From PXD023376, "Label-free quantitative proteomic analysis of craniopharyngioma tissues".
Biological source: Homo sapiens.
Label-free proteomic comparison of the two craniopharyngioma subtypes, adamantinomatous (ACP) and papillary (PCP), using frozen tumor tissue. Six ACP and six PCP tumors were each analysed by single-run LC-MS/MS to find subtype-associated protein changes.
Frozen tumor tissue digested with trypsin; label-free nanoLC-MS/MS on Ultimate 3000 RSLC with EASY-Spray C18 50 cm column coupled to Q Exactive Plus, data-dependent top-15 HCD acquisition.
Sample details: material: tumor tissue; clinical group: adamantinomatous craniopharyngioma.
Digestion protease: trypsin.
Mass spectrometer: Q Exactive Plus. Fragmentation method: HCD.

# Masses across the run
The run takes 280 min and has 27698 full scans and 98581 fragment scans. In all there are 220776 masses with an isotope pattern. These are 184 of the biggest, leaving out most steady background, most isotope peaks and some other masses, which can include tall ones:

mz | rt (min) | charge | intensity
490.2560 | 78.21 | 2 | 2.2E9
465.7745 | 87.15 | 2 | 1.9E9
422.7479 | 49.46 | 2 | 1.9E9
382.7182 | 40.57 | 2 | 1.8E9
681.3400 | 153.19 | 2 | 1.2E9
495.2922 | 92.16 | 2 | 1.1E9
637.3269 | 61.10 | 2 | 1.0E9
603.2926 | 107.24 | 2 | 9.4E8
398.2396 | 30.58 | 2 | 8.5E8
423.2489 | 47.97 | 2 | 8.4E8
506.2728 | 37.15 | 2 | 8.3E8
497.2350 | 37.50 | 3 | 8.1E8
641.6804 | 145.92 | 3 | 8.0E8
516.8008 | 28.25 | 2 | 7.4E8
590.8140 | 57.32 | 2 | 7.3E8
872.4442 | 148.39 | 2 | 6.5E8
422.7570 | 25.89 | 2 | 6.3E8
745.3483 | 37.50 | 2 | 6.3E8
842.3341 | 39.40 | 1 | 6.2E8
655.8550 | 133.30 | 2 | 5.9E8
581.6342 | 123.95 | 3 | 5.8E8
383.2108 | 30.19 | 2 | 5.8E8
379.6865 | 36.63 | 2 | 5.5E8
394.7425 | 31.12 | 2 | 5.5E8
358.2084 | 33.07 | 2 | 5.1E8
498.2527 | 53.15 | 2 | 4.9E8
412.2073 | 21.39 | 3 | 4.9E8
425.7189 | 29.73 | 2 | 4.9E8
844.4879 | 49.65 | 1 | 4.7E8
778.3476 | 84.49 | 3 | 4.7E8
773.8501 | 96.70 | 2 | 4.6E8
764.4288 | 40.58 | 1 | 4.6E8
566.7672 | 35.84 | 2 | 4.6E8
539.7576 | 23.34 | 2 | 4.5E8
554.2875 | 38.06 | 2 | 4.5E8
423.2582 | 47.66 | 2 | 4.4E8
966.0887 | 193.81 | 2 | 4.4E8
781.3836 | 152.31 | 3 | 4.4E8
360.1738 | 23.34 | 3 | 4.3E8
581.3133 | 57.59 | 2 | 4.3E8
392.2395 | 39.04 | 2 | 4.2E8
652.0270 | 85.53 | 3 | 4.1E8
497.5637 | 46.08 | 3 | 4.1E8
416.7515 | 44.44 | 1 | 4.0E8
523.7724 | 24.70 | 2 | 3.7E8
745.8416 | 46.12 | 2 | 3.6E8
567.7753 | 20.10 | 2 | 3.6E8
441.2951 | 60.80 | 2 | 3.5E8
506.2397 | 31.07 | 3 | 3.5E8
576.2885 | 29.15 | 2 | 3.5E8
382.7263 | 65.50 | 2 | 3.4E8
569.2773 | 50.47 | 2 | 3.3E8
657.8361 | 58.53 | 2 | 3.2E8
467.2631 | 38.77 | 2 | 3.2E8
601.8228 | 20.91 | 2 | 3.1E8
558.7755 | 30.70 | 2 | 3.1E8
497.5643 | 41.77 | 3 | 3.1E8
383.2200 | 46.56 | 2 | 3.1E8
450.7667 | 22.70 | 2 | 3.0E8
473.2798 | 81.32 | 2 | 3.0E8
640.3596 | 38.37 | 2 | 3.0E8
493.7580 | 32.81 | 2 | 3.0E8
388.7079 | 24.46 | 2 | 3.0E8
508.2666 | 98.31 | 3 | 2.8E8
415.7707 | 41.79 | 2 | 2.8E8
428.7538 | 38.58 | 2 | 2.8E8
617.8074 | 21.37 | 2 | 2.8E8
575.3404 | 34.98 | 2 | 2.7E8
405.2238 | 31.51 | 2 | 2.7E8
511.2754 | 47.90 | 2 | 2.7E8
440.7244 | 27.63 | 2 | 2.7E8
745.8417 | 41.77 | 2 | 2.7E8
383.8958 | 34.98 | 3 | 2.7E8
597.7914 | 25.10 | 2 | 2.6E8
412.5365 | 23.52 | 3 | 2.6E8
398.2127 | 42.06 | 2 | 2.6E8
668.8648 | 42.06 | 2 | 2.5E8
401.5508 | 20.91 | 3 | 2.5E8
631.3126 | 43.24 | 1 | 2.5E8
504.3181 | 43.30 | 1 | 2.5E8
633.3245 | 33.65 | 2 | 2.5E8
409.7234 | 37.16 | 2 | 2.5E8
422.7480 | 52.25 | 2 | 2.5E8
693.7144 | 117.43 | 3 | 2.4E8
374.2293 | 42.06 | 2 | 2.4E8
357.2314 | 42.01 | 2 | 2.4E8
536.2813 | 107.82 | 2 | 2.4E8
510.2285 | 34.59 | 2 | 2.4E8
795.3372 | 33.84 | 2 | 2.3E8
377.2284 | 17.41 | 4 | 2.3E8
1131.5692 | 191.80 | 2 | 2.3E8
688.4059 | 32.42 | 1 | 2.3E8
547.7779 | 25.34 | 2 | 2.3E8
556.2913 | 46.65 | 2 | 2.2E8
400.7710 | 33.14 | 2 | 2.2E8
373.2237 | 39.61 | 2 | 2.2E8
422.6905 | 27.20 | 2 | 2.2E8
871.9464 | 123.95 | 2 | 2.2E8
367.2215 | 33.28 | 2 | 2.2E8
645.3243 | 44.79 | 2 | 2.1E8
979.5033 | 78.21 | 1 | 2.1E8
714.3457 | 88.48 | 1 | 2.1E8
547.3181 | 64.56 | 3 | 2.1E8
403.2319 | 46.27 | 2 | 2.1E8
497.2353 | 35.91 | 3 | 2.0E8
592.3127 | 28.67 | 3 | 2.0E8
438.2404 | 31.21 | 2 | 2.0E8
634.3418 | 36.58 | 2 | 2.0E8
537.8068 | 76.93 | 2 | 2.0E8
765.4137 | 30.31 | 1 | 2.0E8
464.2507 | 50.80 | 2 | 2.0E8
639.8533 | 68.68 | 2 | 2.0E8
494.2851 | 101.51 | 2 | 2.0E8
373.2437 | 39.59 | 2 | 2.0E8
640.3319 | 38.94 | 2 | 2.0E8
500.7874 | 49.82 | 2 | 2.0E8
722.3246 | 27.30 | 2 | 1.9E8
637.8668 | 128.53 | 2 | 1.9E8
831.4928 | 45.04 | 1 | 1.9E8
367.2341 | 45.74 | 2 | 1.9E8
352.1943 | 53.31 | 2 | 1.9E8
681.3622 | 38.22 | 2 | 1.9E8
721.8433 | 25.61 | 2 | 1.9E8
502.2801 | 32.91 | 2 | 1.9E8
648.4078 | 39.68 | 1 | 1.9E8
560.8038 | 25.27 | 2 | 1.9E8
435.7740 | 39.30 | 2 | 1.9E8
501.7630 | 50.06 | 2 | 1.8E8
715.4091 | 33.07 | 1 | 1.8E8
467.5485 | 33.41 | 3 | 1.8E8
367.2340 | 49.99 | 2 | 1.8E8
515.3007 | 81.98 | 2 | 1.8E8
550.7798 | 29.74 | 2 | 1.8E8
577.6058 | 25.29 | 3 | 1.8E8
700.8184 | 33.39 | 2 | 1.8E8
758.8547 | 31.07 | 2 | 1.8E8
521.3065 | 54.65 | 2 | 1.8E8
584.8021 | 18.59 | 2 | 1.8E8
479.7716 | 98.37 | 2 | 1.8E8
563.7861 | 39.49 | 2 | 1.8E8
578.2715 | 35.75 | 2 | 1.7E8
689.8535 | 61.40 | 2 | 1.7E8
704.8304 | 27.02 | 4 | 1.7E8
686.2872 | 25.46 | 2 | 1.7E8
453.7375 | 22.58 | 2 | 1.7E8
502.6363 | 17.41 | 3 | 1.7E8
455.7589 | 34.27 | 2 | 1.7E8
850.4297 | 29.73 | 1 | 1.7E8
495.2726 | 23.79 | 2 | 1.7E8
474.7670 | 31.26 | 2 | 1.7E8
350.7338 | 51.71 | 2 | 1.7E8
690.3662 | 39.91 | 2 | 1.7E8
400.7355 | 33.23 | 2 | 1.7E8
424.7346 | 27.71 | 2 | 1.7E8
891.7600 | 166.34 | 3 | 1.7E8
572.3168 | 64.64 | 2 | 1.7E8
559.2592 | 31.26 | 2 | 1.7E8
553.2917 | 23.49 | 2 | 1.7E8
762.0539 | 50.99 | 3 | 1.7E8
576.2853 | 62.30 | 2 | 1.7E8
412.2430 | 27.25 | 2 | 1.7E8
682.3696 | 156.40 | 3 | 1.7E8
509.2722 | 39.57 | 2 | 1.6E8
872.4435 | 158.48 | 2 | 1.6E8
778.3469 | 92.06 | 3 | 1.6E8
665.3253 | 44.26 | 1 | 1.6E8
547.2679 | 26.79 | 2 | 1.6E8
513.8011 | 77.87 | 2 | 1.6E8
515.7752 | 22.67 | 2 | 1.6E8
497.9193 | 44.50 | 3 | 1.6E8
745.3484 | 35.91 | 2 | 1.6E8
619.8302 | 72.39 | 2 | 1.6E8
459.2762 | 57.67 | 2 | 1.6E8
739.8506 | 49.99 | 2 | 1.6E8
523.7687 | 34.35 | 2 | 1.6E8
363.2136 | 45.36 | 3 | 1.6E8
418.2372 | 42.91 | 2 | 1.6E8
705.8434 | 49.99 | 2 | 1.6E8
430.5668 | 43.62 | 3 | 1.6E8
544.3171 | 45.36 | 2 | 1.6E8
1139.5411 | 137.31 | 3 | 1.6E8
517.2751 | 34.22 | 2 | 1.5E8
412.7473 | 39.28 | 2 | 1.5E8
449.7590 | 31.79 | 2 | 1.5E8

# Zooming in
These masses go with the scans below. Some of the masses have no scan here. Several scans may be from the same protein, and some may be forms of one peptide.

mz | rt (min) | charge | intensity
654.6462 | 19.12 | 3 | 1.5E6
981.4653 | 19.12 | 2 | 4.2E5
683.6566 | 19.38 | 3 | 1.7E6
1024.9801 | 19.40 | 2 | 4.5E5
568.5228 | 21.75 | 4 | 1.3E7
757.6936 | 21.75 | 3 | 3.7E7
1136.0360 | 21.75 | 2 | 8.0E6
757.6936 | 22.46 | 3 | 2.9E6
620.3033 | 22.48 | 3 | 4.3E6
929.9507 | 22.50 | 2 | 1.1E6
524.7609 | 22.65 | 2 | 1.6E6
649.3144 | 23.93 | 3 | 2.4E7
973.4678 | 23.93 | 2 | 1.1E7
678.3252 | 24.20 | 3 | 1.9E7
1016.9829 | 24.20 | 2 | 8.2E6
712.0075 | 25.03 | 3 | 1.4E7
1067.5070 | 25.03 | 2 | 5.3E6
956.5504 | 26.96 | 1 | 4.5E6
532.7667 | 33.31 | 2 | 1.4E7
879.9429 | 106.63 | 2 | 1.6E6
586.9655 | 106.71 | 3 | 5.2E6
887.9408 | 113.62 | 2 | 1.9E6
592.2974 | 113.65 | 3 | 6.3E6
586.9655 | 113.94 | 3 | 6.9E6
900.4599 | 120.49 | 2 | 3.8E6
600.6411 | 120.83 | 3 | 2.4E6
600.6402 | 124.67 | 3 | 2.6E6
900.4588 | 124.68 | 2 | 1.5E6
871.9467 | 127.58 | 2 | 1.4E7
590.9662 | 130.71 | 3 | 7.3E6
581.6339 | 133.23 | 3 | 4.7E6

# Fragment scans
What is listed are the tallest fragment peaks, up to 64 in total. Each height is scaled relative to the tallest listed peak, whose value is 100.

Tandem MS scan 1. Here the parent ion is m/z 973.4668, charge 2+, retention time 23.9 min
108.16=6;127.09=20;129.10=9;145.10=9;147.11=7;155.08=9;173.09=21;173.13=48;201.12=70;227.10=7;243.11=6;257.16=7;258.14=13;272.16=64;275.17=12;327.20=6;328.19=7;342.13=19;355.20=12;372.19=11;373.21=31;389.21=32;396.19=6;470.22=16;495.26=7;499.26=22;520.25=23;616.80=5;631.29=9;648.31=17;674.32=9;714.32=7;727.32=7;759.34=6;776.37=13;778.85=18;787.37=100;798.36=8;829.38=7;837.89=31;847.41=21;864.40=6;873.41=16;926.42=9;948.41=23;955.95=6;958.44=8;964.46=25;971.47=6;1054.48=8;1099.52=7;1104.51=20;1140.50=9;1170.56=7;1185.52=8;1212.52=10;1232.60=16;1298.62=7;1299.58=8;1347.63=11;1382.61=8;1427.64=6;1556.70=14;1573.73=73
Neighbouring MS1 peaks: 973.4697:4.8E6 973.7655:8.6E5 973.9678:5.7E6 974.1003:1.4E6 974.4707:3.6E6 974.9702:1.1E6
Assignment: SLATPEDKEQAQQMNQK
Confidence in the match: 99%
From: Prolactin (PRL, P01236)
Fragment matches: 129.10: y1-H2O; 145.10: internal AT-CO; 147.11: y1; 155.08: internal AT-H2O; 173.09: internal AT; 173.13: a2; 201.12: b2; 227.10: internal PE; 243.11: internal NQ; 257.16: y2-H2O; 258.14: y2-NH3; 272.16: b3; 275.17: y2; 342.13: internal PED; 355.20: b4-H2O; 372.19: y3-NH3; 373.21: b4; 389.21: y3; 470.22: internal PEDK; 520.25: y4; 616.80: y10++; 631.29: y5-NH3; 648.31: y5; 674.32: y11++; 714.32: b7; 727.32: internal PEDKEQ; 759.34: y6-NH3; 776.37: y6; 778.85: y13-NH3++; 787.37: y13++; 829.38: y14-NH3++; 837.89: y14++; 847.41: y7; 864.40: y15-H2O++; 873.41: y15++; 958.44: y8-NH3; 964.46: prec-H2O++; 971.47: b9; 1099.52: b10; 1104.51: y9; 1170.56: b11; 1232.60: y10; 1298.62: b12; 1347.63: y11; 1556.70: y13-NH3; 1573.73: y13

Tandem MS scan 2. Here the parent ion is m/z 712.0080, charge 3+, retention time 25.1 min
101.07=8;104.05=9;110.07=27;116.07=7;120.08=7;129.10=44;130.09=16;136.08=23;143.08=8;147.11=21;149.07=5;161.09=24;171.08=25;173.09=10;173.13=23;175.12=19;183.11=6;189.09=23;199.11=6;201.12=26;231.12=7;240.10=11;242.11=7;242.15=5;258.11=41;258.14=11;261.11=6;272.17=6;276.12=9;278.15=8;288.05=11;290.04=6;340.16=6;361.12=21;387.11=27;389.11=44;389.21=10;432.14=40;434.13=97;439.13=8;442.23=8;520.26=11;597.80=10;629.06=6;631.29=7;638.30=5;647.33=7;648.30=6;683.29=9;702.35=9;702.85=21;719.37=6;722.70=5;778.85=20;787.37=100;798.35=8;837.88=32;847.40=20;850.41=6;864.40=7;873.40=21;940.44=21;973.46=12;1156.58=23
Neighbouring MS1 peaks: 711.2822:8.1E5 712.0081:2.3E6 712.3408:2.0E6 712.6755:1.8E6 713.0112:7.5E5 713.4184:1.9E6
Against scan 1, the neutral mass is about 188.08 Da heavier. The peaks in common include scan 1's y1, y4, y5, y7, y13++ and y14++.
Assignment: TSSLATPEDKEQAQQMNQK
Confidence in the match: 99%
From: Prolactin (PRL, P01236)
Fragment matches: 101.07: imm(Q); 104.05: imm(M); 129.10: y1-H2O; 130.09: y1-NH3; 147.11: y1; 161.09: a2; 171.08: b2-H2O; 189.09: b2; 258.11: b3-H2O; 258.14: y2-NH3; 276.12: b3; 442.23: b5-H2O; 520.26: y4; 631.29: y5-NH3; 648.30: y5; 778.85: y13-NH3++; 787.37: y13++; 837.88: y14++; 847.40: y7; 864.40: b16-H2O++; 873.40: b16++; 973.46: y17++

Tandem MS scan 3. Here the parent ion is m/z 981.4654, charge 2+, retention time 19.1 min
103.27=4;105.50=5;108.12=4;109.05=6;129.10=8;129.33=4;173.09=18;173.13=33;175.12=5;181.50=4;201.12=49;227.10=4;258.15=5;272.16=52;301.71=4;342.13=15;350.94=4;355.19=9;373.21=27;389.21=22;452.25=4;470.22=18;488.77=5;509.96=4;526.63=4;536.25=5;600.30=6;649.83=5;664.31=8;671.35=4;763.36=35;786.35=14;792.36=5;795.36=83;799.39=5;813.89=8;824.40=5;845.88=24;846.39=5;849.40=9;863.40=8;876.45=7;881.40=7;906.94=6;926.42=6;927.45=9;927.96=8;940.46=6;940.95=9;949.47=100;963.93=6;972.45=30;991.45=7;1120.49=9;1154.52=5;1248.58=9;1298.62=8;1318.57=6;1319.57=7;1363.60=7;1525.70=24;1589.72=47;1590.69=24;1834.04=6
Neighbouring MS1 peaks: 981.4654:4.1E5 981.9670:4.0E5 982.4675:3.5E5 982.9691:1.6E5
Against scan 1, this peptide measures about 16.00 Da heavier. Shared peaks include that scan's b2, b3, b4, b12 and y3. Moved by the same mass: scan 1's y4 to 536.25, y5 to 664.31, y6 to 792.36, y7 to 863.40, y9 to 1120.49.
Assignment: SLATPEDKEQAQQM(+15.99)NQK
Confidence in the match: 99%
From: Prolactin (PRL, P01236)
Fragment matches: 129.10: y1-H2O; 173.09: internal AT; 173.13: a2; 201.12: b2; 227.10: internal PE; 258.15: y2-NH3; 272.16: b3; 342.13: internal PED; 355.19: b4-H2O; 373.21: b4; 389.21: y3; 452.25: b5-H2O; 470.22: internal PEDK; 536.25: y4; 664.31: y5; 763.36: y13-CH4SO++; 786.35: y13-H2O++; 792.36: y6; 795.36: y13++; 813.89: y14-CH4SO++; 824.40: b8-H2O; 845.88: y14++; 846.39: y7-NH3; 849.40: y15-CH4SO++; 863.40: y7; 881.40: y15++; 949.47: prec-CH4SO++; 972.45: prec-H2O++; 991.45: y8; 1120.49: y9; 1248.58: y10; 1298.62: b12; 1363.60: y11; 1589.72: y13

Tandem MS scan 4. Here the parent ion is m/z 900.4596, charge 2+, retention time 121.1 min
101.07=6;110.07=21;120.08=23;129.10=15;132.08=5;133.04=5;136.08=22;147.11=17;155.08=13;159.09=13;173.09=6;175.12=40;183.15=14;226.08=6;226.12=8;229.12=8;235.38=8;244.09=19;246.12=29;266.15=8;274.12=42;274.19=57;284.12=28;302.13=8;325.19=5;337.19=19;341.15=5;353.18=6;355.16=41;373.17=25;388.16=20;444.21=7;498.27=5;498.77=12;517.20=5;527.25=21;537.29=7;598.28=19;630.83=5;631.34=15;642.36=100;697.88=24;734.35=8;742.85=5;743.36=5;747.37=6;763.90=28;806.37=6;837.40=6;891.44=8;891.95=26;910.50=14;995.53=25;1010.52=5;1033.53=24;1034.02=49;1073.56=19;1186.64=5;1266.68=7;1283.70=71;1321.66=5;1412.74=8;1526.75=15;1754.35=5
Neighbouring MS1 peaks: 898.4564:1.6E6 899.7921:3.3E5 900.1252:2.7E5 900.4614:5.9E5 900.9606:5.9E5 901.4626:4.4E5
Assignment: SWNEPLYH(+57.02)LVTEVR
Confidence in the match: 70%
From: Prolactin (PRL, P01236), if the peptide is right
Fragment matches: 110.07: imm(H); 136.08: imm(Y); 159.09: imm(W); 175.12: y1; 226.08: internal NE-H2O; 229.12: internal EV; 244.09: internal NE; 246.12: a2; 274.12: b2; 274.19: y2; 341.15: internal NEP; 388.16: b3; 517.20: b4; 537.29: y8++; 642.36: y10++; 697.88: y11-H2O++; 763.90: y12++; 891.44: prec-H2O++; 891.95: prec-NH3++; 910.50: y7; 1073.56: y8; 1186.64: y9; 1266.68: y10-NH3; 1283.70: y10; 1412.74: y11; 1526.75: b12

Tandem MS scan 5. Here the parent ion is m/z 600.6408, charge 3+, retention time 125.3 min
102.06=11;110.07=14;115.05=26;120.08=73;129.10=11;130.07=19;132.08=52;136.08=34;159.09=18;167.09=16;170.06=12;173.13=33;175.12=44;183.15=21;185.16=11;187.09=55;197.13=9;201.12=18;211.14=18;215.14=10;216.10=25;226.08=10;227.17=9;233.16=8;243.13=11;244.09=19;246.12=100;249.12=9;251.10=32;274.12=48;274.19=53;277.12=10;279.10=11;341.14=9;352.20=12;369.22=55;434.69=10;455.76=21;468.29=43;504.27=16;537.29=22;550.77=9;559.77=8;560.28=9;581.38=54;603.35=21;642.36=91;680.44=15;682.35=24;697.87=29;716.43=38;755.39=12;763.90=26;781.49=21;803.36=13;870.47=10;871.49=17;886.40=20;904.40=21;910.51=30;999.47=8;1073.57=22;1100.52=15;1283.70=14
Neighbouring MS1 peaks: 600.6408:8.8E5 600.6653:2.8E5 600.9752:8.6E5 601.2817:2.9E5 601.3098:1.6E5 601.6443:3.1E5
Assignment: SWNEPLYH(+57.02)LVTEVR
Confidence in the match: 90%
From: Prolactin (PRL, P01236)
Fragment matches: 102.06: imm(E); 110.07: imm(H); 136.08: imm(Y); 159.09: imm(W); 173.13: internal VT-CO; 175.12: y1; 183.15: internal PL-CO; 201.12: internal VT; 211.14: internal PL; 216.10: internal NE-CO; 226.08: internal NE-H2O; 244.09: internal NE; 246.12: a2; 274.12: b2; 274.19: y2; 341.14: internal NEP; 455.76: y7++; 504.27: y4; 537.29: y8++; 603.35: y5; 642.36: y10++; 697.87: y11-H2O++; 716.43: y6; 755.39: y12-NH3++; 763.90: y12++; 910.51: y7; 1073.57: y8; 1283.70: y10

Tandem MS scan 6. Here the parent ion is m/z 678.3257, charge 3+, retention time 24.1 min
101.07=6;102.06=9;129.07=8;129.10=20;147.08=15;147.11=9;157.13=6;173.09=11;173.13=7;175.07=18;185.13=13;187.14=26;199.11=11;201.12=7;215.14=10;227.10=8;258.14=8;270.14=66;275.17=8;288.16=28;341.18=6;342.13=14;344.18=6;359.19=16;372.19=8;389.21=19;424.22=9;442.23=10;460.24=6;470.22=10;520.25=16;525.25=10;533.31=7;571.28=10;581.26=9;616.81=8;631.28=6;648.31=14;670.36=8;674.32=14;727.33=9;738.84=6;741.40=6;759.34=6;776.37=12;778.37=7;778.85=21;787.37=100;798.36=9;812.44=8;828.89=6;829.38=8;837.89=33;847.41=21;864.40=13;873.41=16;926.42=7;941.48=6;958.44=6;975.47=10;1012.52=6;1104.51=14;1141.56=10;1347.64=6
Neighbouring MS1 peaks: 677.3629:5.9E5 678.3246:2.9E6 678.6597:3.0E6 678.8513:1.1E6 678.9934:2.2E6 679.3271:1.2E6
Relative to scan 1, the neutral mass is about 87.04 Da heavier. The peaks in common include scan 1's y7, y9, y10++, y11, y11++, y13++, y14++ and y15++. Shifted by that mass: that scan's b2 to 288.16 (b3 here), b3 to 359.19 (b4 here), b4 to 460.24 (b5 here).
Assignment: SSLATPEDKEQAQQMNQK
Confidence in the match: 99%
From: Prolactin (PRL, P01236)
Fragment matches: 101.07: imm(Q); 102.06: imm(E); 129.10: y1-H2O; 147.08: a2; 147.11: y1; 157.13: internal LA-CO; 173.09: internal AT; 173.13: internal SL-CO; 175.07: b2; 185.13: internal LA; 199.11: internal TP; 201.12: internal SL; 227.10: internal PE; 258.14: y2-NH3; 270.14: b3-H2O; 275.17: y2; 288.16: b3; 341.18: b4-H2O; 342.13: internal PED; 359.19: b4; 372.19: y3-NH3; 389.21: y3; 442.23: b5-H2O; 460.24: b5; 470.22: internal PEDK; 520.25: y4; 616.81: y10++; 631.28: y5-NH3; 648.31: y5; 674.32: y11++; 727.33: internal PEDKEQ; 738.84: y12++; 759.34: y6-NH3; 776.37: y6; 778.85: y13-NH3++; 787.37: y13++; 828.89: y14-H2O++; 829.38: y14-NH3++; 837.89: y14++; 847.41: y7; 864.40: y15-H2O++; 873.41: y15++; 958.44: y8-NH3; 975.47: y8; 1104.51: y9; 1347.64: y11

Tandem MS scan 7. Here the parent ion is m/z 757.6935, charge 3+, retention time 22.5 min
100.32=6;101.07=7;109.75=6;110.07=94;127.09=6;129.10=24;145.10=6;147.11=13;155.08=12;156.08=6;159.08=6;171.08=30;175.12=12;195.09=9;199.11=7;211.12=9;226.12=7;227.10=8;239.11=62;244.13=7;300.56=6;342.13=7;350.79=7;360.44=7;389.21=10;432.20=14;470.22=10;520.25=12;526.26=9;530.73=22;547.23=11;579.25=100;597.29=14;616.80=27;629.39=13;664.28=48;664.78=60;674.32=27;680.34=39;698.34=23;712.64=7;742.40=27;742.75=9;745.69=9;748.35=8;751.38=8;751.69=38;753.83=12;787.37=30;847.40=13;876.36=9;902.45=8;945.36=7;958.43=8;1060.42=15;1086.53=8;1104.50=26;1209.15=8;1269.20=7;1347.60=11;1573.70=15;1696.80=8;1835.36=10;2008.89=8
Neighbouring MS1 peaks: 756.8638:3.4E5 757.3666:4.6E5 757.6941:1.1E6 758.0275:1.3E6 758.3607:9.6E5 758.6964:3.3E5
Against scan 2, this peptide measures about 137.06 Da heavier. The peaks in common include that scan's y1, y4, y7 and y13++.
Assignment: HTSSLATPEDKEQAQQMNQK
Confidence in the match: 99%
From: Prolactin (PRL, P01236)
Fragment matches: 101.07: imm(Q); 110.07: imm(H); 129.10: y1-H2O; 147.11: y1; 199.11: internal TP; 211.12: a2; 227.10: internal PE; 239.11: b2; 244.13: internal DK; 342.13: internal PED; 389.21: y3; 470.22: internal PEDK; 520.25: y4; 526.26: b5; 597.29: b6; 616.80: y10++; 674.32: y11++; 680.34: b7-H2O; 698.34: b7; 748.35: b14++; 751.69: prec-H2O+++; 787.37: y13++; 847.40: y7; 958.43: y8-NH3; 1104.50: y9

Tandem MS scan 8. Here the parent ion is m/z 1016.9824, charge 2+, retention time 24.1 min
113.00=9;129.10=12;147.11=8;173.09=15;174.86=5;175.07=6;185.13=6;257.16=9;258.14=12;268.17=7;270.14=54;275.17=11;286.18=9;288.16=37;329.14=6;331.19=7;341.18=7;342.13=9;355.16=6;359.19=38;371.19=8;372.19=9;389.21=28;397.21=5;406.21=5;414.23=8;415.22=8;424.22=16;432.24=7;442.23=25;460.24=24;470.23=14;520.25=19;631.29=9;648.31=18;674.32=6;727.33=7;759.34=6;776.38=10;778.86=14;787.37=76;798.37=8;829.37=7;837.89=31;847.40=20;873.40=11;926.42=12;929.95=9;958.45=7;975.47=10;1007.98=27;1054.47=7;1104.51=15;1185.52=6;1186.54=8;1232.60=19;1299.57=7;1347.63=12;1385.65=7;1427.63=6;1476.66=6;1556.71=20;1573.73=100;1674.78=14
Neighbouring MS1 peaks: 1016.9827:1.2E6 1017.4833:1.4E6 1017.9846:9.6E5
Same neutral mass as scan 6, in a different charge state and at about the same time. Recurring here: that scan's y7, y8, y9, y11, y11++, y13++, y14++ and y15++.
Assignment: SSLATPEDKEQAQQMNQK
Confidence in the match: 99%
From: Prolactin (PRL, P01236)
Fragment matches: 129.10: y1-H2O; 147.11: y1; 173.09: internal AT; 175.07: b2; 185.13: internal LA; 257.16: y2-H2O; 258.14: y2-NH3; 268.17: internal LAT-H2O; 270.14: b3-H2O; 275.17: y2; 286.18: internal LAT; 288.16: b3; 329.14: internal EQA; 331.19: a4; 341.18: b4-H2O; 342.13: internal PED; 359.19: b4; 372.19: y3-NH3; 389.21: y3; 432.24: a5; 442.23: b5-H2O; 460.24: b5; 470.23: internal PEDK; 520.25: y4; 631.29: y5-NH3; 648.31: y5; 674.32: y11++; 727.33: internal PEDKEQ; 759.34: y6-NH3; 776.38: y6; 778.86: y13-NH3++; 787.37: y13++; 829.37: y14-NH3++; 837.89: y14++; 847.40: y7; 873.40: y15++; 929.95: y16++; 958.45: y8-NH3; 975.47: y8; 1007.98: prec-H2O++; 1104.51: y9; 1186.54: b11; 1232.60: y10; 1347.63: y11; 1385.65: b13; 1476.66: y12; 1556.71: y13-NH3; 1573.73: y13; 1674.78: y14

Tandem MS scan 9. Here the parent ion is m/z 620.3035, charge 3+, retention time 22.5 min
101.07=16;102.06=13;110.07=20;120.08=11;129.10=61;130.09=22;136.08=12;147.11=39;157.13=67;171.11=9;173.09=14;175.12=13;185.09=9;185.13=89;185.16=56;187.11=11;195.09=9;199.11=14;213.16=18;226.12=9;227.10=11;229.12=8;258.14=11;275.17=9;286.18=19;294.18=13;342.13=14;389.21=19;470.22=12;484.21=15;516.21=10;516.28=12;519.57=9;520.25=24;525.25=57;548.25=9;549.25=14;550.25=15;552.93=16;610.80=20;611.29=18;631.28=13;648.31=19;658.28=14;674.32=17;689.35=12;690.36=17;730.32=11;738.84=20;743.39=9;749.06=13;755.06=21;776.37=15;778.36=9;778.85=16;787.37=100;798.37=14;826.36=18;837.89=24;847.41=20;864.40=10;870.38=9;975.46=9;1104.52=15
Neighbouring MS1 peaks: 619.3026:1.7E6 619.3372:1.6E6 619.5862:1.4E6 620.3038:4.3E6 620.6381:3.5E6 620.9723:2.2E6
Compared with scan 1, this peptide measures about 87.03 Da lighter. The peaks in common include scan 1's y4, y5, y6, y7, y9, y11++, y13++ and y14++. Moved by the same mass: scan 1's b3 to 185.13 (b2 here), b4 to 286.18 (b3 here).
Assignment: LATPEDKEQAQQMNQK
Confidence in the match: 99%
From: Prolactin (PRL, P01236)
Fragment matches: 101.07: imm(Q); 102.06: imm(E); 129.10: y1-H2O; 130.09: y1-NH3; 147.11: y1; 157.13: a2; 171.11: internal TP-CO; 173.09: internal AT; 185.13: b2; 199.11: internal TP; 227.10: internal PE; 258.14: y2-NH3; 275.17: y2; 286.18: b3; 342.13: internal PED; 389.21: y3; 470.22: internal PEDK; 520.25: y4; 525.25: y13+++; 631.28: y5-NH3; 648.31: y5; 674.32: y11++; 730.32: y12-NH3++; 738.84: y12++; 776.37: y6; 778.36: y13-H2O++; 778.85: y13-NH3++; 787.37: y13++; 837.89: y14++; 847.41: y7; 864.40: y15-H2O++; 975.46: y8; 1104.52: y9

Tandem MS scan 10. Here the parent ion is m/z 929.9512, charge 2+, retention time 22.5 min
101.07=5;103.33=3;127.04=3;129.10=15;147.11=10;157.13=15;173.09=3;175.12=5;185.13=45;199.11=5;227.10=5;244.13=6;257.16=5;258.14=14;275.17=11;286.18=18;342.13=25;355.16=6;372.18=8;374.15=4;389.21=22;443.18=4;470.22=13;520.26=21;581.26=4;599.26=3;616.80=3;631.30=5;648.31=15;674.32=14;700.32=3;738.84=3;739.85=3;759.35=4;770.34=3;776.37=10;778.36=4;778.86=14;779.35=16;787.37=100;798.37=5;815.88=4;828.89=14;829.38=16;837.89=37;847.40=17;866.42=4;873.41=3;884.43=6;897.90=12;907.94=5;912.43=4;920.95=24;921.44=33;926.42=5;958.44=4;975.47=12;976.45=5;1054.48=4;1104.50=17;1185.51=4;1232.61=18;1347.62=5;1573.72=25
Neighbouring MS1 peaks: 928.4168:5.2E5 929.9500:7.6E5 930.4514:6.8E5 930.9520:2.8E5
The same neutral mass as scan 9, in a different charge state and at about the same time. The peaks in common include scan 9's y6, y7, y8, y9, y11++, y12++, y13++ and y14++.
Assignment: LATPEDKEQAQQMNQK
Confidence in the match: 99%
From: Prolactin (PRL, P01236)
Fragment matches: 101.07: imm(Q); 129.10: y1-H2O; 147.11: y1; 157.13: a2; 173.09: internal AT; 185.13: b2; 199.11: internal TP; 227.10: internal PE; 244.13: internal DK; 257.16: y2-H2O; 258.14: y2-NH3; 275.17: y2; 286.18: b3; 342.13: internal PED; 372.18: y3-NH3; 374.15: internal QMN; 389.21: y3; 443.18: internal TPED; 470.22: internal PEDK; 520.26: y4; 599.26: internal PEDKE; 616.80: y10++; 648.31: y5; 674.32: y11++; 738.84: y12++; 759.35: y6-NH3; 776.37: y6; 778.36: y13-H2O++; 778.86: y13-NH3++; 787.37: y13++; 828.89: y14-H2O++; 829.38: y14-NH3++; 837.89: y14++; 847.40: y7; 866.42: b8-H2O; 873.41: y15++; 884.43: b8; 920.95: prec-H2O++; 921.44: prec-NH3++; 958.44: y8-NH3; 975.47: y8; 1104.50: y9; 1232.61: y10; 1347.62: y11; 1573.72: y13

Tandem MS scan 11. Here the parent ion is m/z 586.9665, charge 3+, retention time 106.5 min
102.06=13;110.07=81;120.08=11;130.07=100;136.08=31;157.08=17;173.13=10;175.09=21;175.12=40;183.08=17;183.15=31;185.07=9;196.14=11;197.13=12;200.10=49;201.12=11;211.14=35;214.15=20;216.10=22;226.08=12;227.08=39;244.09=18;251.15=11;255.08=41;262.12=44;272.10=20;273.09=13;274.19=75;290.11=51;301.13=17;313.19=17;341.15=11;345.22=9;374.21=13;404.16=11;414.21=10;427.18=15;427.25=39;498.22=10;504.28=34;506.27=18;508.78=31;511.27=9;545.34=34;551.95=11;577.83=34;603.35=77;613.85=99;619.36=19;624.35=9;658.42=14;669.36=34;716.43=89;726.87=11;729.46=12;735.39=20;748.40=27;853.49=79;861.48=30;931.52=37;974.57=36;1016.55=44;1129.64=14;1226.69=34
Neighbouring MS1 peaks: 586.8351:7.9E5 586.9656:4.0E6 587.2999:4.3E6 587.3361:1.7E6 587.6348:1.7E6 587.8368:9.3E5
Compared with scan 5, this peptide measures about 41.02 Da lighter. The peaks in common include scan 5's y1, y2, y4, y5 and y6.
Assignment: SW(+15.99)NEPLYHLVTEVR
Confidence in the match: 75%
From: Prolactin (PRL, P01236), if the peptide is right
Fragment matches: 102.06: imm(E); 110.07: imm(H); 136.08: imm(Y); 173.13: internal VT-CO; 175.12: y1; 183.15: internal PL-CO; 201.12: internal VT; 211.14: internal PL; 251.15: internal HL; 262.12: a2; 272.10: b2-H2O; 274.19: y2; 290.11: b2; 301.13: internal YH; 341.15: internal NEP; 374.21: internal PLY; 404.16: b3; 414.21: internal LYH; 427.25: y7++; 504.28: y4; 508.78: y8++; 511.27: internal PLYH; 603.35: y5; 613.85: y10++; 624.35: internal PLYHL; 669.36: y11-H2O++; 716.43: y6; 726.87: y12-NH3++; 735.39: y12++; 853.49: y7; 1016.55: y8; 1129.64: y9; 1226.69: y10

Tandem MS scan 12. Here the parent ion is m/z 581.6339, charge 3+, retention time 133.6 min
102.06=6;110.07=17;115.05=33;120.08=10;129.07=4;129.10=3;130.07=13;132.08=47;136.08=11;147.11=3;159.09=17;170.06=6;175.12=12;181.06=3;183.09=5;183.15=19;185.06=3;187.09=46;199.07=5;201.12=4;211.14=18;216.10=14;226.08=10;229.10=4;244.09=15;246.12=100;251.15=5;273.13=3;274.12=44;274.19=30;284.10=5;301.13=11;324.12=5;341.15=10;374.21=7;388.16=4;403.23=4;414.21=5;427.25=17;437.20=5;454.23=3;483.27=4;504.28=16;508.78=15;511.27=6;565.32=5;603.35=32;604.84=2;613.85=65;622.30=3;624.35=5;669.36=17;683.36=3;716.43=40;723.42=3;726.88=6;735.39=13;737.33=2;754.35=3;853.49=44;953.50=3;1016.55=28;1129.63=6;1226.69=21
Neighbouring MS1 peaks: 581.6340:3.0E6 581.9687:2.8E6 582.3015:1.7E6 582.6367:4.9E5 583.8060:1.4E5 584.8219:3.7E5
Relative to scan 5, the neutral mass is about 57.02 Da lighter. Shared peaks include that scan's b2, y1, y2, y4, y5 and y6. Shifted by that mass, divided by the ion's charge: scan 5's y7 to 853.49, y7++ to 427.25, y8 to 1016.55, y8++ to 508.78, y10 to 1226.69.
Assignment: SWNEPLYHLVTEVR
Confidence in the match: 99%
From: Prolactin (PRL, P01236)
Fragment matches: 102.06: imm(E); 110.07: imm(H); 136.08: imm(Y); 159.09: imm(W); 175.12: y1; 183.15: internal PL-CO; 201.12: internal VT; 211.14: internal PL; 216.10: internal NE-CO; 226.08: internal NE-H2O; 244.09: internal NE; 246.12: a2; 251.15: internal HL; 273.13: internal WN-CO; 274.12: b2; 274.19: y2; 301.13: internal WN; 341.15: internal NEP; 374.21: internal PLY; 388.16: b3; 403.23: y3; 414.21: internal LYH; 427.25: y7++; 454.23: internal NEPL; 504.28: y4; 508.78: y8++; 511.27: internal PLYH; 565.32: y9++; 603.35: y5; 604.84: y10-H2O++; 613.85: y10++; 624.35: internal PLYHL; 669.36: y11-H2O++; 716.43: y6; 723.42: internal PLYHLV; 726.88: y12-NH3++; 735.39: y12++; 853.49: y7; 1016.55: y8; 1129.63: y9; 1226.69: y10

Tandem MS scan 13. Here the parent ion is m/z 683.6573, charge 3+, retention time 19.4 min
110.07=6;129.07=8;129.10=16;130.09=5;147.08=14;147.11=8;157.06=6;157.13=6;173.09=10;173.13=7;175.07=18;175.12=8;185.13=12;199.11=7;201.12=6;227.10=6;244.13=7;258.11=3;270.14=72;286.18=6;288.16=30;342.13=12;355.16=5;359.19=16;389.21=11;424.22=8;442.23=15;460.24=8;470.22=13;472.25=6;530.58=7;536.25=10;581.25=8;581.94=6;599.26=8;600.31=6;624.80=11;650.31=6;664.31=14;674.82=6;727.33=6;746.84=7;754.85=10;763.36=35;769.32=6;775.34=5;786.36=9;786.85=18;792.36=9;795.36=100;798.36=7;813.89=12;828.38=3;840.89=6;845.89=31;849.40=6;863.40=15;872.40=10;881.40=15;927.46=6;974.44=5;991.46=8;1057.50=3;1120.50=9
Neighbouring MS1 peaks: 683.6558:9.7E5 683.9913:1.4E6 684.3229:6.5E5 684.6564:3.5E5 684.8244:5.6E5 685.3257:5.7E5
Compared with scan 6, the neutral mass is about 15.99 Da heavier. The peaks in common include scan 6's b2, b3, b4, b5, y1 and y3. Shifted by that mass: that scan's y4 to 536.25, y5 to 664.31, y6 to 792.36, y7 to 863.40, y8 to 991.46.
Assignment: SSLATPEDKEQAQQM(+15.99)NQK
Confidence in the match: 99%
From: Prolactin (PRL, P01236)
Fragment matches: 129.10: y1-H2O; 130.09: y1-NH3; 147.08: a2; 147.11: y1; 157.06: b2-H2O; 157.13: internal LA-CO; 173.09: internal AT; 173.13: internal SL-CO; 175.07: b2; 185.13: internal LA; 199.11: internal TP; 201.12: internal SL; 227.10: internal PE; 244.13: internal DK; 258.11: internal EQ; 270.14: b3-H2O; 286.18: internal LAT; 288.16: b3; 342.13: internal PED; 359.19: b4; 389.21: y3; 442.23: b5-H2O; 460.24: b5; 470.22: internal PEDK; 472.25: y4-CH4SO; 536.25: y4; 599.26: internal PEDKE; 600.31: y5-CH4SO; 624.80: y10++; 664.31: y5; 727.33: internal PEDKEQ; 746.84: y12++; 763.36: y13-CH4SO++; 775.34: y6-NH3; 786.36: y13-H2O++; 786.85: y13-NH3++; 792.36: y6; 795.36: y13++; 813.89: y14-CH4SO++; 845.89: y14++; 849.40: y15-CH4SO++; 863.40: y7; 872.40: y15-H2O++; 881.40: y15++; 927.46: y8-CH4SO; 974.44: y8-NH3; 991.46: y8; 1120.50: y9

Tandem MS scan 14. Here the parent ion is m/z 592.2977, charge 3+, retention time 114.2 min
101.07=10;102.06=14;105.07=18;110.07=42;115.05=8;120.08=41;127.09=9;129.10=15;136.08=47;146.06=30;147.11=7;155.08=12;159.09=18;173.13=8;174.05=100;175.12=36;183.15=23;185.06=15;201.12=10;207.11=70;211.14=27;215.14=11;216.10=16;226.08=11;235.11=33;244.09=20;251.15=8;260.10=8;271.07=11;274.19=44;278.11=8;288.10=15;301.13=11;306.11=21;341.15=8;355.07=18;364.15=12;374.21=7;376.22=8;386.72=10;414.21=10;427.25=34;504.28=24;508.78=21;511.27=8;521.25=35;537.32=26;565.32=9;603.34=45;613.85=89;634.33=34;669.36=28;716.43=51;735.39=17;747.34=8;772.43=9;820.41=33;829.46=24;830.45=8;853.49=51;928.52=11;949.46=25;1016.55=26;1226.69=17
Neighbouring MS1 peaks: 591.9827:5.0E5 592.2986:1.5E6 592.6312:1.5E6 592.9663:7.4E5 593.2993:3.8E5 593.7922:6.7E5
Against scan 5, the neutral mass is about 25.03 Da lighter. The peaks in common include that scan's y1, y2, y4, y5 and y6.
Assignment: SW(+31.99)NEPLYHLVTEVR
Confidence in the match: 90%
From: Prolactin (PRL, P01236)
Fragment matches: 102.06: imm(E); 110.07: imm(H); 136.08: imm(Y); 159.09: imm(W); 173.13: internal VT-CO; 175.12: y1; 183.15: internal PL-CO; 201.12: internal VT; 211.14: internal PL; 216.10: internal NE-CO; 226.08: internal NE-H2O; 244.09: internal NE; 251.15: internal HL; 274.19: y2; 278.11: a2; 288.10: b2-H2O; 301.13: internal YH; 306.11: b2; 374.21: internal PLY; 414.21: internal LYH; 427.25: y7++; 504.28: y4; 508.78: y8++; 511.27: internal PLYH; 565.32: y9++; 603.34: y5; 613.85: y10++; 669.36: y11-H2O++; 716.43: y6; 735.39: y12++; 853.49: y7; 1016.55: y8; 1226.69: y10

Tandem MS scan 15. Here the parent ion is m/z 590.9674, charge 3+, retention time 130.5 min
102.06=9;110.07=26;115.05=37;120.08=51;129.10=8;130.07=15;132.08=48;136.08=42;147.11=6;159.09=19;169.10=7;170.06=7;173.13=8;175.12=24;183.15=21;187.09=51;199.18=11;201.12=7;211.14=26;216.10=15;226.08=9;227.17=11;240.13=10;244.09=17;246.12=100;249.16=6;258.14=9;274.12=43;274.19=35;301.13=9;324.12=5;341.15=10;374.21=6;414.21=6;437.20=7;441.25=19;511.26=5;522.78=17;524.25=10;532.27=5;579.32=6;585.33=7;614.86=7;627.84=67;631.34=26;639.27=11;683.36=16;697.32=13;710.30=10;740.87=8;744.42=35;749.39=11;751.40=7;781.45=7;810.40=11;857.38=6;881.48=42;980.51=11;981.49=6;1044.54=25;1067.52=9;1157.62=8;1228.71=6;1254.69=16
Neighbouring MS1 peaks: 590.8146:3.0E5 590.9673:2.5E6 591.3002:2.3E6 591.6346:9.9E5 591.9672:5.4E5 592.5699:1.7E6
Relative to scan 12, this peptide measures about 28.00 Da heavier. Recurring here: scan 12's b2, y1 and y2. Moved by the same mass, divided by the ion's charge: that scan's y4 to 532.27, y5 to 631.34, y6 to 744.42, y7 to 881.48, y7++ to 441.25.
Assignment: SWNEPLYHLVT(+27.99)EVR
Confidence in the match: 85%
From: Prolactin (PRL, P01236)
Fragment matches: 102.06: imm(E); 110.07: imm(H); 136.08: imm(Y); 159.09: imm(W); 175.12: y1; 183.15: internal PL-CO; 211.14: internal PL; 216.10: internal NE-CO; 226.08: internal NE-H2O; 244.09: internal NE; 246.12: a2; 274.12: b2; 274.19: y2; 301.13: internal WN; 341.15: internal NEP; 374.21: internal PLY; 414.21: internal LYH; 441.25: y7++; 511.26: internal PLYH; 522.78: y8++; 532.27: y4; 579.32: y9++; 627.84: y10++; 631.34: y5; 683.36: y11-H2O++; 740.87: y12-NH3++; 744.42: y6; 749.39: y12++; 881.48: y7; 1044.54: y8; 1254.69: y10

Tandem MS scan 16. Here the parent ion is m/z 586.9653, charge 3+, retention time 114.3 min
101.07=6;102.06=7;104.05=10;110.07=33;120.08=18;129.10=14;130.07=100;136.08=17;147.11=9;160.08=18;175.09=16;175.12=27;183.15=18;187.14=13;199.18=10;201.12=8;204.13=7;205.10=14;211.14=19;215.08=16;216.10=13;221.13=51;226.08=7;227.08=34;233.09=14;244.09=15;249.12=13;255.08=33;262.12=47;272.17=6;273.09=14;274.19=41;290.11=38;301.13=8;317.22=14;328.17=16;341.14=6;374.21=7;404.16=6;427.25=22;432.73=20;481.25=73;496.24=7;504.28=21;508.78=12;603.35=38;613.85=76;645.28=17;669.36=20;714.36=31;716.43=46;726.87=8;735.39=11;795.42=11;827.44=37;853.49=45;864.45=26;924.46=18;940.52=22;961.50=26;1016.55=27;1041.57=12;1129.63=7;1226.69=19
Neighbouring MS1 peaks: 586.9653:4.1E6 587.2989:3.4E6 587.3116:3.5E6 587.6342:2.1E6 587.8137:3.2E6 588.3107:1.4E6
Against scan 12, this peptide measures about 15.99 Da heavier. Shared peaks include scan 12's y7, y7++, y8, y8++, y9, y10, y10++ and y12++. Shifted by that mass: that scan's b2 to 290.11, b3 to 404.16.
Assignment: SW(+15.99)NEPLYHLVTEVR
Confidence in the match: 75%
From: Prolactin (PRL, P01236), if the peptide is right
Fragment matches: 102.06: imm(E); 110.07: imm(H); 136.08: imm(Y); 175.12: y1; 183.15: internal PL-CO; 201.12: internal VT; 211.14: internal PL; 216.10: internal NE-CO; 226.08: internal NE-H2O; 244.09: internal NE; 262.12: a2; 274.19: y2; 290.11: b2; 301.13: internal YH; 341.14: internal NEP; 374.21: internal PLY; 404.16: b3; 427.25: y7++; 504.28: y4; 508.78: y8++; 603.35: y5; 613.85: y10++; 669.36: y11-H2O++; 716.43: y6; 726.87: y12-NH3++; 735.39: y12++; 853.49: y7; 1016.55: y8; 1129.63: y9; 1226.69: y10

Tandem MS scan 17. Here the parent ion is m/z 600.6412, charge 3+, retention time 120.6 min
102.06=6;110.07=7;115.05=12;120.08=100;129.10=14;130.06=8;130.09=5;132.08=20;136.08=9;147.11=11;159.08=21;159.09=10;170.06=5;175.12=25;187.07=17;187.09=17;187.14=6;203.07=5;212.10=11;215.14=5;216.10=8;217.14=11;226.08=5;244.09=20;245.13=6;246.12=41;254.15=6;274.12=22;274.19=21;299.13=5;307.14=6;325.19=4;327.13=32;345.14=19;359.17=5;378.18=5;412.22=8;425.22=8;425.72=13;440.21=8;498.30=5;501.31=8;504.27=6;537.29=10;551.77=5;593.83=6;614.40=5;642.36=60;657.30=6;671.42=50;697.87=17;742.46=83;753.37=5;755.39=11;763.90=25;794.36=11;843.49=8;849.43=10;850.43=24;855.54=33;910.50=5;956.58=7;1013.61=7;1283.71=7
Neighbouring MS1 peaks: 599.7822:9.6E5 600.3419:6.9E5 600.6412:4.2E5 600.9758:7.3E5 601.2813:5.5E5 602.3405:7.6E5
Same precursor as scan 5, but 5 min earlier. The peaks in common include scan 5's y1, y2, y4, y7, y8++, y10, y10++ and y12++.
Assignment: SWNEPLYH(+57.02)LVTEVR
Confidence in the match: 70%
From: Prolactin (PRL, P01236), if the peptide is right
Fragment matches: 102.06: imm(E); 110.07: imm(H); 136.08: imm(Y); 159.09: imm(W); 175.12: y1; 246.12: a2; 274.12: b2; 274.19: y2; 504.27: y4; 537.29: y8++; 593.83: y9++; 642.36: y10++; 697.87: y11-H2O++; 755.39: y12-NH3++; 763.90: y12++; 910.50: y7; 1283.71: y10

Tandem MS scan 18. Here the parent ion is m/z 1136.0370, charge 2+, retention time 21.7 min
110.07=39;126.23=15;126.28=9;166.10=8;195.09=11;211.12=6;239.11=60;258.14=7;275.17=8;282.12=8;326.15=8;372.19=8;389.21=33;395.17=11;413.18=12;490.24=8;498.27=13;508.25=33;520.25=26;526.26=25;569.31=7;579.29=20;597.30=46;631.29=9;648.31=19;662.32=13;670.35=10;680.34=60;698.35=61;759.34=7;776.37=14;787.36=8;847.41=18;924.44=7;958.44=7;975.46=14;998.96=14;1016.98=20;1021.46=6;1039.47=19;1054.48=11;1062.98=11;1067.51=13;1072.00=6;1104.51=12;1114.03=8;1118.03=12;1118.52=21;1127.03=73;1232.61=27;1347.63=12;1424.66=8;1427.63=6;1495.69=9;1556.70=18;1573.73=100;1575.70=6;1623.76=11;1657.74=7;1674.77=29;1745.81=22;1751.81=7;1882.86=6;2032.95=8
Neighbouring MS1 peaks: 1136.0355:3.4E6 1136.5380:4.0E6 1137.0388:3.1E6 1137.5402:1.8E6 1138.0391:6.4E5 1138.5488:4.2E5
Same neutral mass as scan 7, at another charge. The peaks in common include scan 7's b5, b6, b7, y3, y4, y7, y9 and y13++.
Assignment: HTSSLATPEDKEQAQQMNQK
Confidence in the match: 99%
From: Prolactin (PRL, P01236)
Fragment matches: 110.07: imm(H); 211.12: a2; 239.11: b2; 258.14: y2-NH3; 275.17: y2; 326.15: b3; 372.19: y3-NH3; 389.21: y3; 395.17: b4-H2O; 413.18: b4; 498.27: a5; 508.25: b5-H2O; 520.25: y4; 526.26: b5; 569.31: a6; 579.29: b6-H2O; 597.30: b6; 631.29: y5-NH3; 648.31: y5; 670.35: a7; 680.34: b7-H2O; 698.35: b7; 759.34: y6-NH3; 776.37: y6; 787.36: y13++; 847.41: y7; 924.44: b9; 958.44: y8-NH3; 975.46: y8; 998.96: b18++; 1016.98: y18++; 1021.46: b10-H2O; 1039.47: b10; 1054.48: b19-NH3++; 1062.98: b19++; 1067.51: y19++; 1104.51: y9; 1127.03: prec-H2O++; 1232.61: y10; 1347.63: y11; 1424.66: b13; 1495.69: b14; 1556.70: y13-NH3; 1573.73: y13; 1623.76: b15; 1657.74: y14-NH3; 1674.77: y14; 1745.81: y15; 1751.81: b16; 1882.86: b17; 2032.95: y18

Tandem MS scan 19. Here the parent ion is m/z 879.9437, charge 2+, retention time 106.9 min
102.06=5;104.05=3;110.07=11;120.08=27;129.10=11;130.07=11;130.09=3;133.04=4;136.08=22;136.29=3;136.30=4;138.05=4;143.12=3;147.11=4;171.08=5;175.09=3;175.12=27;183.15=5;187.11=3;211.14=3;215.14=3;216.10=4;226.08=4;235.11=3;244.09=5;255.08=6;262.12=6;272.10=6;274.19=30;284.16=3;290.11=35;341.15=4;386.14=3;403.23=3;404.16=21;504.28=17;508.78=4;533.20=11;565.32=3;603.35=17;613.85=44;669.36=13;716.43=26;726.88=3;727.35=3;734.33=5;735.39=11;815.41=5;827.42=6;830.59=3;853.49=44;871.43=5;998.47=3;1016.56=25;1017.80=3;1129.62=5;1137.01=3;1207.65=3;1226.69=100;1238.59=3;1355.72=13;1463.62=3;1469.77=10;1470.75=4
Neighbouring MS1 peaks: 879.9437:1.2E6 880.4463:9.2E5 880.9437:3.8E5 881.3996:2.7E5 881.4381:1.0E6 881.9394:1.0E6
Against scan 12, this peptide measures about 15.99 Da heavier. Recurring here: scan 12's y6, y7, y8, y8++, y9++, y10, y10++ and y12++. Moved by the same mass: that scan's b2 to 290.11, b3 to 404.16.
Assignment: SW(+15.99)NEPLYHLVTEVR
Confidence in the match: 75%
From: Prolactin (PRL, P01236), if the peptide is right
Fragment matches: 102.06: imm(E); 110.07: imm(H); 136.08: imm(Y); 175.12: y1; 183.15: internal PL-CO; 211.14: internal PL; 216.10: internal NE-CO; 226.08: internal NE-H2O; 244.09: internal NE; 262.12: a2; 272.10: b2-H2O; 274.19: y2; 290.11: b2; 341.15: internal NEP; 386.14: b3-H2O; 403.23: y3; 404.16: b3; 504.28: y4; 508.78: y8++; 533.20: b4; 565.32: y9++; 603.35: y5; 613.85: y10++; 669.36: y11-H2O++; 716.43: y6; 726.88: y12-NH3++; 735.39: y12++; 827.42: y13-H2O++; 853.49: y7; 871.43: prec-NH3++; 1016.56: y8; 1226.69: y10; 1238.59: b10-NH3; 1469.77: y12

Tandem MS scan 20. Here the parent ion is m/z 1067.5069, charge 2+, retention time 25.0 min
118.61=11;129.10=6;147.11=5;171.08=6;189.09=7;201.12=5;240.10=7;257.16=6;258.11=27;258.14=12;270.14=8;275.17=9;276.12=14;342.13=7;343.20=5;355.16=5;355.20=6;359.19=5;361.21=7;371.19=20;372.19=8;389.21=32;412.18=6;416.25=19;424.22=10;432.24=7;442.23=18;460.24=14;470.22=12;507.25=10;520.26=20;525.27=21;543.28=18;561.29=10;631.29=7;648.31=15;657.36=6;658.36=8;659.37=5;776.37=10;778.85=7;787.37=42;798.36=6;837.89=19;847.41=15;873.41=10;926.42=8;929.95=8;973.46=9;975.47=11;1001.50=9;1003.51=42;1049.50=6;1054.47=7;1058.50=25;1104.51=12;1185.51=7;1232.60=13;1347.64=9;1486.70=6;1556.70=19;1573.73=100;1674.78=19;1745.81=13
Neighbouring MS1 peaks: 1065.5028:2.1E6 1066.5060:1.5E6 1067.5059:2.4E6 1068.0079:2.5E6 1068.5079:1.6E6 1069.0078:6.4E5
The same neutral mass as scan 2, at another charge and at about the same time. The peaks in common include that scan's b16++, y1, y4, y5, y7, y13++, y14++ and y17++.
Assignment: TSSLATPEDKEQAQQMNQK
Confidence in the match: 99%
From: Prolactin (PRL, P01236)
Fragment matches: 129.10: y1-H2O; 147.11: y1; 171.08: b2-H2O; 189.09: b2; 201.12: internal SL; 257.16: y2-H2O; 258.11: b3-H2O; 258.14: y2-NH3; 270.14: internal ATP; 275.17: y2; 276.12: b3; 342.13: internal PED; 359.19: internal SSLA; 371.19: b4-H2O; 372.19: y3-NH3; 389.21: y3; 432.24: a5; 442.23: b5-H2O; 460.24: b5; 470.22: internal PEDK; 520.26: y4; 543.28: b6-H2O; 561.29: b6; 631.29: y5-NH3; 648.31: y5; 776.37: y6; 778.85: y13-NH3++; 787.37: y13++; 837.89: y14++; 847.41: y7; 873.41: b16++; 929.95: y16++; 973.46: y17++; 975.47: y8; 1058.50: prec-H2O++; 1104.51: y9; 1232.60: y10; 1347.64: y11; 1486.70: b14; 1556.70: y13-NH3; 1573.73: y13; 1674.78: y14; 1745.81: b16

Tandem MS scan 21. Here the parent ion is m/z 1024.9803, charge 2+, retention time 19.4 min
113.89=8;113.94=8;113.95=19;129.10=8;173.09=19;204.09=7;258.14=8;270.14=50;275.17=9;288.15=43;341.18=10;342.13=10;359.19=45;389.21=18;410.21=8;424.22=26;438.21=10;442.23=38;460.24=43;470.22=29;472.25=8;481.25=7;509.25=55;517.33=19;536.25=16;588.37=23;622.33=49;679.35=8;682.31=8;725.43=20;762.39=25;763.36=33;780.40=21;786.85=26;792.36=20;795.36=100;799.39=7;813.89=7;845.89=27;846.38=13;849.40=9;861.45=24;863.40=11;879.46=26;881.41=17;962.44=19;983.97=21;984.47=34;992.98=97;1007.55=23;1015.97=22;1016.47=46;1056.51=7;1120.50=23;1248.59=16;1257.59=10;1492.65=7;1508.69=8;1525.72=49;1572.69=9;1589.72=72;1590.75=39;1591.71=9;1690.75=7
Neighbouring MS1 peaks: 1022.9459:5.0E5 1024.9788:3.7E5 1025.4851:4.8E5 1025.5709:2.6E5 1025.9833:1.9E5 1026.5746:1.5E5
The same neutral mass as scan 13, at another charge and at about the same time. Recurring here: that scan's y3, y4, y6, y7, y9, y13++, y14++ and y15++.
Assignment: SSLATPEDKEQAQQM(+15.99)NQK
Confidence in the match: 99%
From: Prolactin (PRL, P01236)
Fragment matches: 129.10: y1-H2O; 173.09: internal AT; 258.14: y2-NH3; 270.14: b3-H2O; 275.17: y2; 288.15: b3; 341.18: b4-H2O; 342.13: internal PED; 359.19: b4; 389.21: y3; 442.23: b5-H2O; 460.24: b5; 470.22: internal PEDK; 472.25: y4-CH4SO; 536.25: y4; 682.31: y11++; 763.36: y13-CH4SO++; 786.85: y13-NH3++; 792.36: y6; 795.36: y13++; 813.89: y14-CH4SO++; 845.89: y14++; 846.38: y7-NH3; 863.40: y7; 881.41: y15++; 992.98: prec-CH4SO++; 1015.97: prec-H2O++; 1016.47: prec-NH3++; 1120.50: y9; 1248.59: y10; 1257.59: b12; 1492.65: y12; 1525.72: y13-CH4SO; 1572.69: y13-NH3; 1589.72: y13; 1690.75: y14

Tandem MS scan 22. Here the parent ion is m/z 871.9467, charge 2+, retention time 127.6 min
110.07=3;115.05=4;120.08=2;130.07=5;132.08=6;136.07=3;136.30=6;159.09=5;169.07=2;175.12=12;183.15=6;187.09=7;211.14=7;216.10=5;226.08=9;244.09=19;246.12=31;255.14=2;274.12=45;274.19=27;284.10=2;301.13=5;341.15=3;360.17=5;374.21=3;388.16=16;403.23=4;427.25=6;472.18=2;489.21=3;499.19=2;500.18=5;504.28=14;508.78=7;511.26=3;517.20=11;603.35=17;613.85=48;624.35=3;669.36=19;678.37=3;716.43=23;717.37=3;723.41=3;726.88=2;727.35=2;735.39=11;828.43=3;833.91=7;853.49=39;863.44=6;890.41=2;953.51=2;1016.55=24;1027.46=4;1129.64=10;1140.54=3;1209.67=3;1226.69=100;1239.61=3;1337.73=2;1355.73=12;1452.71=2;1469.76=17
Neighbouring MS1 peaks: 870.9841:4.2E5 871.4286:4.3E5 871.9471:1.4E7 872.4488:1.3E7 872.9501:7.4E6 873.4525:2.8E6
Same neutral mass as scan 12, at another charge, but 6 min earlier. Shared peaks include that scan's y7, y7++, y8, y8++, y9, y10, y10++ and y12++.
Assignment: SWNEPLYHLVTEVR
Confidence in the match: 99%
From: Prolactin (PRL, P01236)
Fragment matches: 110.07: imm(H); 136.07: imm(Y); 159.09: imm(W); 175.12: y1; 183.15: internal PL-CO; 211.14: internal PL; 216.10: internal NE-CO; 226.08: internal NE-H2O; 244.09: internal NE; 246.12: a2; 274.12: b2; 274.19: y2; 301.13: internal WN; 341.15: internal NEP; 360.17: a3; 374.21: internal PLY; 388.16: b3; 403.23: y3; 427.25: y7++; 489.21: a4; 499.19: b4-H2O; 500.18: b4-NH3; 504.28: y4; 508.78: y8++; 511.26: internal PLYH; 517.20: b4; 603.35: y5; 613.85: y10++; 624.35: internal PLYHL; 669.36: y11-H2O++; 678.37: y11++; 716.43: y6; 726.88: y12-NH3++; 727.35: b6; 735.39: y12++; 828.43: y13++; 853.49: y7; 863.44: prec-NH3++; 890.41: b7; 1016.55: y8; 1027.46: b8; 1129.64: y9; 1140.54: b9; 1209.67: y10-NH3; 1226.69: y10; 1239.61: b10; 1337.73: y11-H2O; 1355.73: y11

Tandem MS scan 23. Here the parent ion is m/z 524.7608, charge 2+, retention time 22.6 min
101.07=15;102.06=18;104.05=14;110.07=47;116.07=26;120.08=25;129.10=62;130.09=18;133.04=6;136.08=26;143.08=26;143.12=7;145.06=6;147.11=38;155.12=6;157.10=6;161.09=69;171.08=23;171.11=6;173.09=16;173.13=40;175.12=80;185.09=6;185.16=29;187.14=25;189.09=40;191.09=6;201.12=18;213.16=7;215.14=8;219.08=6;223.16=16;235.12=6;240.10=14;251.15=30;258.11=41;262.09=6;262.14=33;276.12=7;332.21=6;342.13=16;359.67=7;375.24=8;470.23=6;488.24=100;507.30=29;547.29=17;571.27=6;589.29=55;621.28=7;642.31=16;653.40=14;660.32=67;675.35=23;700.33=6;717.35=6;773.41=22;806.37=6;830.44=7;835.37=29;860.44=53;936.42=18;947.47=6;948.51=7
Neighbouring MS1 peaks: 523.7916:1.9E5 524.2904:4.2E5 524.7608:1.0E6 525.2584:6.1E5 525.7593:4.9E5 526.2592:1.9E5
Compared with scan 20, the neutral mass is about 1085.49 Da lighter. Recurring here: that scan's b2, b3 and y1. Shifted by that mass: scan 20's y11 to 262.14 (y2 here), y13 to 488.24 (y4 here), y14 to 589.29 (y5 here).
Assignment: TSSLATPEDK
Confidence in the match: 99%
From: Prolactin (PRL, P01236)
Fragment matches: 102.06: imm(E); 129.10: y1-H2O; 130.09: y1-NH3; 147.11: y1; 161.09: a2; 171.08: b2-H2O; 173.09: internal AT; 173.13: internal SL-CO; 189.09: b2; 201.12: internal SL; 258.11: b3-H2O; 262.14: y2; 276.12: b3; 342.13: internal PED; 470.23: y4-H2O; 488.24: y4; 571.27: y5-H2O; 589.29: y5; 642.31: y6-H2O; 660.32: y6; 773.41: y7; 860.44: y8; 947.47: y9

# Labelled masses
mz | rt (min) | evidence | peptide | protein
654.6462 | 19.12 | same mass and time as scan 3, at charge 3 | SLATPEDKEQAQQM(+15.99)NQK | PRL
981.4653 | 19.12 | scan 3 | SLATPEDKEQAQQM(+15.99)NQK | PRL
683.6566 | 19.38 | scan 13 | SSLATPEDKEQAQQM(+15.99)NQK | PRL
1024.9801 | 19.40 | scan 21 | SSLATPEDKEQAQQM(+15.99)NQK | PRL
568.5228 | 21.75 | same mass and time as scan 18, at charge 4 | HTSSLATPEDKEQAQQMNQK | PRL
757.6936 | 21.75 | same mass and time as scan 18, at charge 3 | HTSSLATPEDKEQAQQMNQK | PRL
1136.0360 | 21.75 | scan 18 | HTSSLATPEDKEQAQQMNQK | PRL
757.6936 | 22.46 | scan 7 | HTSSLATPEDKEQAQQMNQK | PRL
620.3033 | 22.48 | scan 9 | LATPEDKEQAQQMNQK | PRL
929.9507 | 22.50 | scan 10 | LATPEDKEQAQQMNQK | PRL
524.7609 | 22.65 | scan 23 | TSSLATPEDK | PRL
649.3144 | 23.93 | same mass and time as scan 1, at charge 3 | SLATPEDKEQAQQMNQK | PRL
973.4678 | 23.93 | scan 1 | SLATPEDKEQAQQMNQK | PRL
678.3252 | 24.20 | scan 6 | SSLATPEDKEQAQQMNQK | PRL
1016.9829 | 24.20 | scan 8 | SSLATPEDKEQAQQMNQK | PRL
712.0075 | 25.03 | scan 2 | TSSLATPEDKEQAQQMNQK | PRL
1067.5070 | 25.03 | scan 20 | TSSLATPEDKEQAQQMNQK | PRL
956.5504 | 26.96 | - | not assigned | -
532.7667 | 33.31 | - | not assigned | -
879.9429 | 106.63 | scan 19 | SW(+15.99)NEPLYHLVTEVR (uncertain) | PRL, if the peptide is right
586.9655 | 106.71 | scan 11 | SW(+15.99)NEPLYHLVTEVR (uncertain) | PRL, if the peptide is right
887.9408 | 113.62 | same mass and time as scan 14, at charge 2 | SW(+31.99)NEPLYHLVTEVR | PRL
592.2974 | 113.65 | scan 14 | SW(+31.99)NEPLYHLVTEVR | PRL
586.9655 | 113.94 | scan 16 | SW(+15.99)NEPLYHLVTEVR (uncertain) | PRL, if the peptide is right
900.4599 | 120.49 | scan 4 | SWNEPLYH(+57.02)LVTEVR (uncertain) | PRL, if the peptide is right
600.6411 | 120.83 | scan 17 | SWNEPLYH(+57.02)LVTEVR (uncertain) | PRL, if the peptide is right
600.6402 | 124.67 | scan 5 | SWNEPLYH(+57.02)LVTEVR | PRL
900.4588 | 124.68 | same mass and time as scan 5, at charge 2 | SWNEPLYH(+57.02)LVTEVR | PRL
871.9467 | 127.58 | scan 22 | SWNEPLYHLVTEVR | PRL
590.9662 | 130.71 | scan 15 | SWNEPLYHLVT(+27.99)EVR | PRL
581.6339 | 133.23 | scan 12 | SWNEPLYHLVTEVR | PRL

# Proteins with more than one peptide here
- Scans 1, 2, 3, 5, 6, 7, 8, 9, 10, 12, 13, 14, 15, 18, 20, 21, 22 and 23: 7 peptides of Prolactin (PRL, P01236). These scans cover residues 87-106 and 118-131 of its 227 residues. Scans 4, 11, 16, 17 and 19 may belong here too.